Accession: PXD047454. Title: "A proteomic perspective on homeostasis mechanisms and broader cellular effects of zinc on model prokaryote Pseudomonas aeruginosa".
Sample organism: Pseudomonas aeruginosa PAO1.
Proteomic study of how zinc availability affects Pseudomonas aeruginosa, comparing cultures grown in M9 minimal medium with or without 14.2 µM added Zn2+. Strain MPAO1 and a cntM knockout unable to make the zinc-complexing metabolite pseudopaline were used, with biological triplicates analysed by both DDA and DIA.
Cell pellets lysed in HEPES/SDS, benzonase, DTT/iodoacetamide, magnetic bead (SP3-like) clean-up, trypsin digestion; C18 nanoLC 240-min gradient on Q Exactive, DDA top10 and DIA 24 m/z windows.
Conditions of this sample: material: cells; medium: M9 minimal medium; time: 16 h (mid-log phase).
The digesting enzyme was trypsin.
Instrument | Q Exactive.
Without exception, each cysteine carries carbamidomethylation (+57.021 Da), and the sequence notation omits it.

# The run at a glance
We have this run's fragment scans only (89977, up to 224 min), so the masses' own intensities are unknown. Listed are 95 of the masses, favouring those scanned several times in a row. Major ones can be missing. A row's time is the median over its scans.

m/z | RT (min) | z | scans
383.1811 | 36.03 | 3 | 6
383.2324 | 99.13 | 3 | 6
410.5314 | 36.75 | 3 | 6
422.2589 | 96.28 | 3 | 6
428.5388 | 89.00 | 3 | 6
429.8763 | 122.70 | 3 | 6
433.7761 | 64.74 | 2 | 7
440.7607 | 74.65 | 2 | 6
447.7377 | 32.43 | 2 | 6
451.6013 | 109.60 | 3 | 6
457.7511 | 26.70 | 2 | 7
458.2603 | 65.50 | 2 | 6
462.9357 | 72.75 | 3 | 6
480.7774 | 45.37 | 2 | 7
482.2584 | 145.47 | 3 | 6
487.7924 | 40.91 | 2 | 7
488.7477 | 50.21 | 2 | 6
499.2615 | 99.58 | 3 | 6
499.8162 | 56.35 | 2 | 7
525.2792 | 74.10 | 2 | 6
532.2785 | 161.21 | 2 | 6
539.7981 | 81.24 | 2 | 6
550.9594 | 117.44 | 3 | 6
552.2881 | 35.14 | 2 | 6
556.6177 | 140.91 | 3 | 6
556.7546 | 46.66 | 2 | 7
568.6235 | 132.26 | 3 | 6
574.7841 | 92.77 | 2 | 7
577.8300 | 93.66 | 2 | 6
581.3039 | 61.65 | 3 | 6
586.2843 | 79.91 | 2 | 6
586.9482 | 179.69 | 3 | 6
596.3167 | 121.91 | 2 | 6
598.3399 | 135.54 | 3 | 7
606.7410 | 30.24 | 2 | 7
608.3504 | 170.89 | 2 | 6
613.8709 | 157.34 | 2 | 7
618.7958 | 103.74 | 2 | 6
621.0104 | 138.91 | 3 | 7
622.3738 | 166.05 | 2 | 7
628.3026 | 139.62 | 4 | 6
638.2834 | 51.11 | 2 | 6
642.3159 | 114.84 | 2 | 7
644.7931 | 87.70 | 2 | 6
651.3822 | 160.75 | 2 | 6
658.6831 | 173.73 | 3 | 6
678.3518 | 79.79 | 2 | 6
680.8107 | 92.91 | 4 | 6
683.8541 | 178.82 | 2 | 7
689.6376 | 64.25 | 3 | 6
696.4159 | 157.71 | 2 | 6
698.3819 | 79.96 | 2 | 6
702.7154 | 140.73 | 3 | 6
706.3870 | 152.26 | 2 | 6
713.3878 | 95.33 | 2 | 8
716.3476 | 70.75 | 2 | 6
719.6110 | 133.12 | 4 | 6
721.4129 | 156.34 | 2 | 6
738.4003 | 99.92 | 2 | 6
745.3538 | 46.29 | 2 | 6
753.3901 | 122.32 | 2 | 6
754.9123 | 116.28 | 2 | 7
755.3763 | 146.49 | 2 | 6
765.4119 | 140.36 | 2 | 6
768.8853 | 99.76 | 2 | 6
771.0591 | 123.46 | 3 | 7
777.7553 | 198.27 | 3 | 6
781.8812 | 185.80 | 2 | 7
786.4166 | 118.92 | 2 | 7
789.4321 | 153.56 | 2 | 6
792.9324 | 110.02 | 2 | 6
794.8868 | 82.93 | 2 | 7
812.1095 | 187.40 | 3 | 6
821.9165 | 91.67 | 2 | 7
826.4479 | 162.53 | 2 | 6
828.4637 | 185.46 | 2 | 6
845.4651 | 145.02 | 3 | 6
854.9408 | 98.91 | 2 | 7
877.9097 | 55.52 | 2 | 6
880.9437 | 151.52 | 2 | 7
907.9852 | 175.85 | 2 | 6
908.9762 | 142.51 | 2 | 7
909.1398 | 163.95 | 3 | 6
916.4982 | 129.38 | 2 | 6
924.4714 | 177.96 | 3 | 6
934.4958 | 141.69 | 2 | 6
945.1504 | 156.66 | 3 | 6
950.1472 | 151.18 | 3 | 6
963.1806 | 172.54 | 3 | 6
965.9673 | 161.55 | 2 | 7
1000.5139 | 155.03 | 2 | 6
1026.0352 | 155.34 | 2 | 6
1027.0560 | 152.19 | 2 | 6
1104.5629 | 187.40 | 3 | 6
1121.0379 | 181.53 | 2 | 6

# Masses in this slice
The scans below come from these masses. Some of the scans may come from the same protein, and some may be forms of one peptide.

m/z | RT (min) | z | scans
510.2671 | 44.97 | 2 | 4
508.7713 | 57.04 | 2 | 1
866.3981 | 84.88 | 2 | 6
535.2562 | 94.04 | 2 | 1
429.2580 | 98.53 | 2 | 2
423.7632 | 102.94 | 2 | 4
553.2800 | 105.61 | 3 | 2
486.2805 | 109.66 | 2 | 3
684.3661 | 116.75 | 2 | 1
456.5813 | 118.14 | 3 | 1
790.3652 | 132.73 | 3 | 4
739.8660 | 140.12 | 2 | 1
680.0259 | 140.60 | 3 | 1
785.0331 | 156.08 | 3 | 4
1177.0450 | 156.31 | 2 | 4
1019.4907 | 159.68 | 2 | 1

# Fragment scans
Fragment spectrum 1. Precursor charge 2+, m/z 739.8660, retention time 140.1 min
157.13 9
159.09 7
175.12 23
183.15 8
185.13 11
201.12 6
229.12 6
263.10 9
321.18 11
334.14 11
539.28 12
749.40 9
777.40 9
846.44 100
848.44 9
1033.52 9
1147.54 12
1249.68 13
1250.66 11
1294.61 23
Interpreted peaks: 157.13 a2; 175.12 y1; 185.13 b2; 201.12 internal VE-CO; 229.12 internal VE; 263.10 internal FD; 334.14 internal AFD; 749.40 y6; 846.44 y7; 1147.54 y10; 1294.61 y11
Potential peptides:
- LAFDADPQAFVER (prob. 90%)

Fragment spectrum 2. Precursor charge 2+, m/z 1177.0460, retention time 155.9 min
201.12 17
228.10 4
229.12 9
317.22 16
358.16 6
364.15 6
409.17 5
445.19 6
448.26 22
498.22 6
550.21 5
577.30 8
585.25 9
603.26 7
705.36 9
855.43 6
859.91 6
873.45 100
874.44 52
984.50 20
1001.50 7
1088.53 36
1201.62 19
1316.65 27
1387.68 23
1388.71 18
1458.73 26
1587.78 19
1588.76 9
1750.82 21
Interpreted peaks: 201.12 a2; 229.12 b2; 317.22 y3; 358.16 b3; 364.15 internal AYE; 409.17 internal SSAY; 445.19 b4; 448.26 y4; 577.30 y5; 585.25 b6-H2O; 603.26 b6; 705.36 y6; 855.43 y8-H2O; 873.45 y8; 984.50 y9-NH3; 1001.50 y9; 1088.53 y10; 1201.62 y11; 1316.65 y12; 1387.68 y13; 1458.73 y14; 1587.78 y15; 1750.82 y16
Potential peptides:
- DLESSAYEAADLSQPAQEMGLK (prob. 99%)

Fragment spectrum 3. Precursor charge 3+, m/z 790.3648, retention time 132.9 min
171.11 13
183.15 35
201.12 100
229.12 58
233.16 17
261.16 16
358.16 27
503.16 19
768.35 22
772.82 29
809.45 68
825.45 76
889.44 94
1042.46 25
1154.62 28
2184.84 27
Relative to scan 2, this peptide measures about 16.00 Da heavier. Recurring here: scan 2's b2 and b3. Moved by the same mass: scan 2's y8 to 889.44.
Interpreted peaks: 171.11 internal GL; 201.12 a2; 229.12 b2; 358.16 b3; 889.44 y8
Potential peptides:
- DLESSAYEAADLSQPAQEM[+15.9949]GLK (prob. 60%)
- something else (prob. 40%)

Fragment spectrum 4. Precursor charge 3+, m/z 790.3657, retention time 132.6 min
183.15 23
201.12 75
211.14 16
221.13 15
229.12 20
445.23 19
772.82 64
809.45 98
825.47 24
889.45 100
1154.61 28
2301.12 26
Interpreted peaks: 201.12 a2; 229.12 b2; 445.23 y8^2; 889.45 y8
Potential peptides:
- DLESSAYEAADLSQPAQEM[+15.9949]GLK (prob. 60%)
- something else (prob. 40%)

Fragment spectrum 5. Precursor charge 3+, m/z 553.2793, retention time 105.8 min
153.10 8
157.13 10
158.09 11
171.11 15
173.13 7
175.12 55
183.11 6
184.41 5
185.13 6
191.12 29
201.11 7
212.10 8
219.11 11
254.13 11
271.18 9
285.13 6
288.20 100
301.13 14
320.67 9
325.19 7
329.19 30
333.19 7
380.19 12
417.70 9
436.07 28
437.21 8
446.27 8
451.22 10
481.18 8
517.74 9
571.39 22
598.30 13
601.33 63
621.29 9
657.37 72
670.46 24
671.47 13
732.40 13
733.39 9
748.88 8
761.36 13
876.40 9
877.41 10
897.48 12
Interpreted peaks: 158.09 y1-NH3; 175.12 y1; 191.12 a2; 219.11 b2; 271.18 y2-NH3; 288.20 y2; 301.13 internal HY; 380.19 internal EIH; 598.30 b5; 601.33 y5; 761.36 b6; 897.48 y8
Potential peptides:
- FAEIHYPAQPTDLR (prob. 90%)

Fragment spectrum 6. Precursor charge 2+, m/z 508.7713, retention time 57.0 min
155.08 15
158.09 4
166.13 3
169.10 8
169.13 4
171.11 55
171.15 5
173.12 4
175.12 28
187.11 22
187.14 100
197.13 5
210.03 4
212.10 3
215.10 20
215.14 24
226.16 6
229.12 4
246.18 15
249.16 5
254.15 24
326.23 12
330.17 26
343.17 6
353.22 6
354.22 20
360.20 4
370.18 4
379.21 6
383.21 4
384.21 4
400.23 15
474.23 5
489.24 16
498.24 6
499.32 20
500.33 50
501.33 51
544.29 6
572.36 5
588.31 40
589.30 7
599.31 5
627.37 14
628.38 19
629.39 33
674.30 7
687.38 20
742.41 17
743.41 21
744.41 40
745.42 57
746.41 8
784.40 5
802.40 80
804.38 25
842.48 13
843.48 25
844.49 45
Interpreted peaks: 158.09 y1-NH3; 175.12 y1; 187.14 a2; 197.13 b2-H2O; 215.14 b2; 330.17 b3; 360.20 y3; 489.24 y4; 588.31 y5; 687.38 y6; 784.40 y7-H2O; 802.40 y7
Potential peptides:
- TLDVVEANR (prob. 99%)

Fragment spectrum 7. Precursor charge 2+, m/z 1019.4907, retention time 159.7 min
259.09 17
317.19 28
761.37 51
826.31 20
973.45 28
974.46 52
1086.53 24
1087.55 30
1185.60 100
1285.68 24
Interpreted peaks: 259.09 internal EE; 317.19 y3; 761.37 y7; 973.45 y9; 1086.53 y10; 1185.60 y11
Potential peptides:
- YGGEEFAVVLPDTDLDAAR (prob. 90%)

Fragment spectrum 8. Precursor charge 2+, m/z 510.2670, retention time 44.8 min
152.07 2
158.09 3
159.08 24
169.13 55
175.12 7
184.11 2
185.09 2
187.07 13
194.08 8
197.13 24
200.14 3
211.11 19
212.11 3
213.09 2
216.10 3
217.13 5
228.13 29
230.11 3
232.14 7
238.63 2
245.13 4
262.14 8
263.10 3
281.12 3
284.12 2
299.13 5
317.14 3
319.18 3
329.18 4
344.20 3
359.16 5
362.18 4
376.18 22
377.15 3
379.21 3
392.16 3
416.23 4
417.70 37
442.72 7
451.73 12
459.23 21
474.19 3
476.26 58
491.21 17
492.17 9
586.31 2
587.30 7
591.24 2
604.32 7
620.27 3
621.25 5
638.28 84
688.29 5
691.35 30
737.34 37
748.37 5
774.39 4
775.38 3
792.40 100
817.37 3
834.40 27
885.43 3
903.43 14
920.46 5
Interpreted peaks: 158.09 y1-NH3; 175.12 y1; 200.14 a2; 211.11 b2-NH3; 216.10 internal SQ; 217.13 internal PF-CO; 228.13 b2; 230.11 internal QT; 232.14 y2; 238.63 y4^2; 245.13 internal PF; 299.13 internal QTS-H2O; 317.14 internal QTS; 329.18 b3; 362.18 y3-NH3; 379.21 y3; 451.73 y8-H2O^2; 459.23 y4-NH3; 476.26 y4; 587.30 y5-NH3; 604.32 y5; 691.35 y6; 774.39 y7-H2O; 775.38 y7-NH3; 792.40 y7; 903.43 y8-NH3; 920.46 y8
Potential peptides:
- VQTSQPFGR (prob. 99%)
Further peaks fit a co-eluting peptide: GEPVFDNDK/2 at m/z 510.74, with 187.07 b2; 262.14 y2; 284.12 b3; 376.18 y3; 491.21 y4; 638.28 y5; 737.34 y6; 834.40 y7

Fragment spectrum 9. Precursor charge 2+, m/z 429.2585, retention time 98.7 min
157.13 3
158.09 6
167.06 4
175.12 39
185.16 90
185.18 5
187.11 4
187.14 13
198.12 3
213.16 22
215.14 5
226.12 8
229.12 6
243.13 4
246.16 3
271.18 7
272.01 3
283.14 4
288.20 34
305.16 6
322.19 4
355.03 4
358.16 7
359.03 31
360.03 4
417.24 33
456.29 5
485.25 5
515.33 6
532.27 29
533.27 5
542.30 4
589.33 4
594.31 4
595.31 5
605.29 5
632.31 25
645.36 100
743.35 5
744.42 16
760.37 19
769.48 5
Interpreted peaks: 158.09 y1-NH3; 175.12 y1; 185.16 a2; 213.16 b2; 215.14 internal EI-CO; 229.12 internal LD; 243.13 internal EI; 271.18 y2-NH3; 288.20 y2; 358.16 internal LDE; 417.24 y3; 532.27 y4; 645.36 y5; 744.42 y6
Potential peptides:
- LVLDEIR (prob. 95%)

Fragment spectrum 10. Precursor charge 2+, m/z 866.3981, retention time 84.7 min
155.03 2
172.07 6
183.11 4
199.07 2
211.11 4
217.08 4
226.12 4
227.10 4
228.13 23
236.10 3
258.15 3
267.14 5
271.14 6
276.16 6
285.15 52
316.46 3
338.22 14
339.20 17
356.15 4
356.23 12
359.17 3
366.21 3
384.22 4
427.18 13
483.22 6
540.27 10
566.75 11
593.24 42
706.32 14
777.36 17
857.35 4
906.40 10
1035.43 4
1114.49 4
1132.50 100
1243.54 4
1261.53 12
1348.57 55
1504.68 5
Interpreted peaks: 172.07 internal NG; 199.07 internal SE-H2O; 211.11 b2-NH3; 217.08 internal SE; 227.10 internal EP; 228.13 b2; 258.15 y2-H2O; 267.14 b3-H2O; 271.14 internal NGV; 276.16 y2; 285.15 b3; 356.15 internal EPE; 356.23 a4; 366.21 b4-H2O; 384.22 b4; 427.18 internal PEEA; 540.27 internal PEEAI; 566.75 y10^2; 593.24 y5; 706.32 y6; 777.36 y7; 906.40 y8; 1035.43 y9; 1114.49 y10-H2O; 1132.50 y10; 1243.54 y11-H2O; 1261.53 y11; 1348.57 y12; 1504.68 y14
Potential peptides:
- LNGVSEPEEAISDDEK (prob. 99%)

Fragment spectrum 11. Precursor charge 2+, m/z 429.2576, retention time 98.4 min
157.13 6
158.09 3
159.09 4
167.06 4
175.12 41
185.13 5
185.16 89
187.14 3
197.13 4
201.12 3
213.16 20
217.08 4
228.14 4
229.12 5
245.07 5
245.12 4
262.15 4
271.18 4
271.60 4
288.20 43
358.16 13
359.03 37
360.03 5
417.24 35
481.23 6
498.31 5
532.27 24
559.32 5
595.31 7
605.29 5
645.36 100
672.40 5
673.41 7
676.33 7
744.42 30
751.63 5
Same precursor as scan 9 and at about the same time. The peaks in common include scan 9's b2, y1, y2, y3, y4, y5 and y6.
Interpreted peaks: 158.09 y1-NH3; 175.12 y1; 185.16 a2; 201.12 internal LD-CO; 213.16 b2; 217.08 internal DE-CO; 229.12 internal LD; 245.07 internal DE; 271.18 y2-NH3; 288.20 y2; 358.16 internal LDE; 417.24 y3; 532.27 y4; 645.36 y5; 744.42 y6
Potential peptides:
- LVLDEIR (prob. 95%)

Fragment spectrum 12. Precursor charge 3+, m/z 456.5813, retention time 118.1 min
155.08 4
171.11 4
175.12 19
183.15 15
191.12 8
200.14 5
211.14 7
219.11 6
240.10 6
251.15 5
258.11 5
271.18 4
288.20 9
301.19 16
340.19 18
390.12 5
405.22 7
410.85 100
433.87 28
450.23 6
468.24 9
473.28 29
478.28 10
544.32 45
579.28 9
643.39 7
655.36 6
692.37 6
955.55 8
Interpreted peaks: 175.12 y1; 240.10 b2-H2O; 258.11 b2; 271.18 y2-NH3; 288.20 y2; 340.19 internal PLE; 450.23 b4-H2O; 468.24 b4; 473.28 y4; 544.32 y5; 643.39 y6
Potential peptides:
- EQPLEQVAANIR (prob. 99%)

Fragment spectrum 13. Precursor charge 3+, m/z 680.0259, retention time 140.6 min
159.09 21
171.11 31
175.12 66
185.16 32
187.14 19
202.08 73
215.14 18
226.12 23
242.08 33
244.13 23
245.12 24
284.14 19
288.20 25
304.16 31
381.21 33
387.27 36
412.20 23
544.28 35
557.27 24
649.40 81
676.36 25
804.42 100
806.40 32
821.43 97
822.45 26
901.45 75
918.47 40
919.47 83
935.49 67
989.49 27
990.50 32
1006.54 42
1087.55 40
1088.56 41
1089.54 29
Interpreted peaks: 175.12 y1; 187.14 internal TL-CO; 215.14 internal TL; 226.12 b2-H2O; 244.13 b2; 288.20 y2; 387.27 y3; 557.27 b5-H2O; 649.40 y5; 804.42 y7-NH3; 901.45 b9-H2O; 918.47 y8-NH3; 919.47 b9; 935.49 y8; 989.49 y9-NH3; 1006.54 y9
Potential peptides:
- DKPSFSGVTLANGDYVVIR (prob. 90%)

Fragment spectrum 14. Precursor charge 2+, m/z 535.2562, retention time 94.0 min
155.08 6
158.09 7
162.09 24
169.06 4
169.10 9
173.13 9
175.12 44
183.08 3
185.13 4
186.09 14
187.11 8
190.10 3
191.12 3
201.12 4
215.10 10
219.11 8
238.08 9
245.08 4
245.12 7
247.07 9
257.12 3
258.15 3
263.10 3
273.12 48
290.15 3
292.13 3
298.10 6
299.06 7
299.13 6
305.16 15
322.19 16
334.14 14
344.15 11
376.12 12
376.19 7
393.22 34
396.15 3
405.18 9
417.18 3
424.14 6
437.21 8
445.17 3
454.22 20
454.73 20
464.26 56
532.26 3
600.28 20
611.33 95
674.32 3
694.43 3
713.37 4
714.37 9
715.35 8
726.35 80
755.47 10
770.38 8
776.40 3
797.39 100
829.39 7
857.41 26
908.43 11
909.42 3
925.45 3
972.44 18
Interpreted peaks: 158.09 y1-NH3; 175.12 y1; 186.09 internal GQ; 191.12 internal FA-CO; 219.11 internal FA; 245.12 a3; 257.12 internal GQA; 263.10 internal DF; 273.12 b3; 290.15 internal FAA; 305.16 y2-NH3; 322.19 y2; 334.14 internal ADF; 344.15 b4; 376.19 y3-NH3; 393.22 y3; 405.18 internal ADFA; 437.21 internal FAAF; 454.22 y8-H2O^2; 454.73 y8-H2O^2 13C; 464.26 y4; 611.33 y5; 726.35 y6; 797.39 y7; 908.43 y8-NH3; 925.45 y8
Potential peptides:
- SGQADFAAFR (prob. 99%)

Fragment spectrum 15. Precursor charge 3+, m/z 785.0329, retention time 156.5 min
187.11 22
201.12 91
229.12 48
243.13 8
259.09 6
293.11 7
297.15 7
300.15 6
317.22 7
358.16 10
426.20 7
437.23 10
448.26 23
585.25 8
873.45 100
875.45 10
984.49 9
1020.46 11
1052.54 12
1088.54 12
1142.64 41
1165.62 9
Same neutral mass as scan 2, at another charge. Shared peaks include that scan's b2, b3, y3, y4, y8 and y10.
Interpreted peaks: 201.12 a2; 229.12 b2; 243.13 internal LE; 293.11 internal YE; 297.15 internal QPA; 317.22 y3; 358.16 b3; 426.20 internal PAQE; 437.23 y8^2; 448.26 y4; 585.25 b6-H2O; 873.45 y8; 1088.54 y10
Potential peptides:
- DLESSAYEAADLSQPAQEMGLK (prob. 90%)

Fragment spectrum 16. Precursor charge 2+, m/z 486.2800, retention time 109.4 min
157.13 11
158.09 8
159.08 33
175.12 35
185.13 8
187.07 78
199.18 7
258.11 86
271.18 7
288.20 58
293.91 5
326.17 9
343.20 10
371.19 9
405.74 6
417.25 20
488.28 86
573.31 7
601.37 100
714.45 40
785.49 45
Interpreted peaks: 157.13 internal AL-CO; 158.09 y1-NH3; 159.08 a2; 175.12 y1; 185.13 internal AL; 187.07 b2; 258.11 b3; 271.18 y2-NH3; 288.20 y2; 343.20 a4; 371.19 b4; 417.25 y3; 488.28 y4; 601.37 y5; 714.45 y6; 785.49 y7
Potential peptides:
- GEALIAELR (prob. 99%)

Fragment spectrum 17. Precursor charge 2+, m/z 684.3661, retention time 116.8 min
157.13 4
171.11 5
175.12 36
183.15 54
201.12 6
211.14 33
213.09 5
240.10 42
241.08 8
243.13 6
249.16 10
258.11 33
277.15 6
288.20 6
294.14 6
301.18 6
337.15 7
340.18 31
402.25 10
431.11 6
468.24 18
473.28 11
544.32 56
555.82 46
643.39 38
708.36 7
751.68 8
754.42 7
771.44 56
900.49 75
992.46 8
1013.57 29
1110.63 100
The same neutral mass as scan 12, in a different charge state. Recurring here: scan 12's b2, b4, y1, y2, y4, y5 and y6.
Interpreted peaks: 171.11 internal VA; 175.12 y1; 183.15 internal PL-CO; 211.14 internal PL; 240.10 b2-H2O; 241.08 b2-NH3; 243.13 internal LE; 258.11 b2; 288.20 y2; 337.15 b3-H2O; 340.18 internal PLE; 402.25 y3; 468.24 b4; 473.28 y4; 544.32 y5; 555.82 y10^2; 643.39 y6; 754.42 y7-NH3; 771.44 y7; 900.49 y8; 1013.57 y9; 1110.63 y10
Potential peptides:
- EQPLEQVAANIR (prob. 99%)

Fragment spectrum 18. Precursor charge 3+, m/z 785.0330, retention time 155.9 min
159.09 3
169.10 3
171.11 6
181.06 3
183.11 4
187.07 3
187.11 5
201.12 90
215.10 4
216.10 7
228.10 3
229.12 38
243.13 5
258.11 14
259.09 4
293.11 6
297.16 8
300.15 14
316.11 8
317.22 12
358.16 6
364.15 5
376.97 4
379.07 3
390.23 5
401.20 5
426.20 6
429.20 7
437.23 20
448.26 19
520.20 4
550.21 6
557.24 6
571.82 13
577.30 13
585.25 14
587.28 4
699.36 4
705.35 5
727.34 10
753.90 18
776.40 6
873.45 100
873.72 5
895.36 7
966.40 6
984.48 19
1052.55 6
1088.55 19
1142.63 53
Same neutral mass as scan 2, in a different charge state and at about the same time. Shared peaks include scan 2's b2, b3, y3, y4, y5, y6, y8 and y10.
Interpreted peaks: 169.10 internal PA; 171.11 internal GL; 187.07 internal AD; 201.12 a2; 216.10 internal SQ; 229.12 b2; 243.13 internal LE; 258.11 internal QE; 293.11 internal YE; 297.16 internal QPA; 300.15 internal ADL; 317.22 y3; 358.16 b3; 364.15 internal AYE; 426.20 internal PAQE; 437.23 y8^2; 448.26 y4; 577.30 y5; 585.25 b6-H2O; 705.35 y6; 776.40 y7; 873.45 y8; 895.36 b8; 966.40 b9; 984.48 y9-NH3; 1088.55 y10
Potential peptides:
- DLESSAYEAADLSQPAQEMGLK (prob. 99%)

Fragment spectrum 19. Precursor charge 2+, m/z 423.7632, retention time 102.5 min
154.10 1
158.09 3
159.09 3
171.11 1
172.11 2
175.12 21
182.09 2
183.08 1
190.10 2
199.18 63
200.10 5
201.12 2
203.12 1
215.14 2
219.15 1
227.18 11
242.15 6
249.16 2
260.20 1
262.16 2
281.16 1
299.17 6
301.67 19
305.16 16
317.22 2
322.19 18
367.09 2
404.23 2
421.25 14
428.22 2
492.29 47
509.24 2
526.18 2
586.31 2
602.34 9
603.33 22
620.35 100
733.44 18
Interpreted peaks: 158.09 y1-NH3; 171.11 internal AV; 172.11 internal QA-CO; 175.12 y1; 199.18 a2; 200.10 internal QA; 227.18 b2; 242.15 internal LQ; 299.17 internal QAV; 305.16 y2-NH3; 322.19 y2; 404.23 y3-NH3; 421.25 y3; 492.29 y4; 603.33 y5-NH3; 620.35 y5; 733.44 y6
Potential peptides:
- LLQAVFR (prob. 99%)

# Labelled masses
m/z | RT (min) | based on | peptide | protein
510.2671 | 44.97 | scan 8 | VQTSQPFGR | ppiD
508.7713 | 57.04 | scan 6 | TLDVVEANR | diguanylate cyclase (Q9HUW7)
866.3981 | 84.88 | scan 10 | LNGVSEPEEAISDDEK | ppiD
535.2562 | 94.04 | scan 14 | SGQADFAAFR | ppiD
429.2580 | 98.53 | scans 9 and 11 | LVLDEIR | diguanylate cyclase (Q9HUW7)
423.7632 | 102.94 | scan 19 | LLQAVFR | ppiD
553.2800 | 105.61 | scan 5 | FAEIHYPAQPTDLR | diguanylate cyclase (Q9HUW7)
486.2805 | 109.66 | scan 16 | GEALIAELR | ppiD
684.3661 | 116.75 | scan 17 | EQPLEQVAANIR | ppiD
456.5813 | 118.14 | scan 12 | EQPLEQVAANIR | ppiD
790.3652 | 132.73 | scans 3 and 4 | DLESSAYEAADLSQPAQEM[+15.9949]GLK (uncertain) | ppiD, if the peptide is right
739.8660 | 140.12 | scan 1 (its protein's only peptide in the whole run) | LAFDADPQAFVER | Probable magnesium chelatase (Q9HZQ5) (rests on one peptide)
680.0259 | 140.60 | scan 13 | DKPSFSGVTLANGDYVVIR | ppiD
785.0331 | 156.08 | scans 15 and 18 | DLESSAYEAADLSQPAQEMGLK | ppiD
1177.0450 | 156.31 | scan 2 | DLESSAYEAADLSQPAQEMGLK | ppiD
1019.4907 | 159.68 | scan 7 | YGGEEFAVVLPDTDLDAAR | diguanylate cyclase (Q9HUW7)

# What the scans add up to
- Scans 2, 8, 10, 12, 13, 14, 15, 16, 17, 18 and 19: 8 peptides of Periplasmic chaperone PpiD (ppiD, Q9I2T8). These scans cover residues 396-426, 477-488, 504-512, 541-547, 555-589 and 600-609 of its 621 residues. Scans 3 and 4 may belong here too.
- Scans 5, 6, 7, 9 and 11: 4 peptides of diguanylate cyclase (PA4843, Q9HUW7). These scans cover residues 77-85, 455-480 and 483-496 of its 542 residues.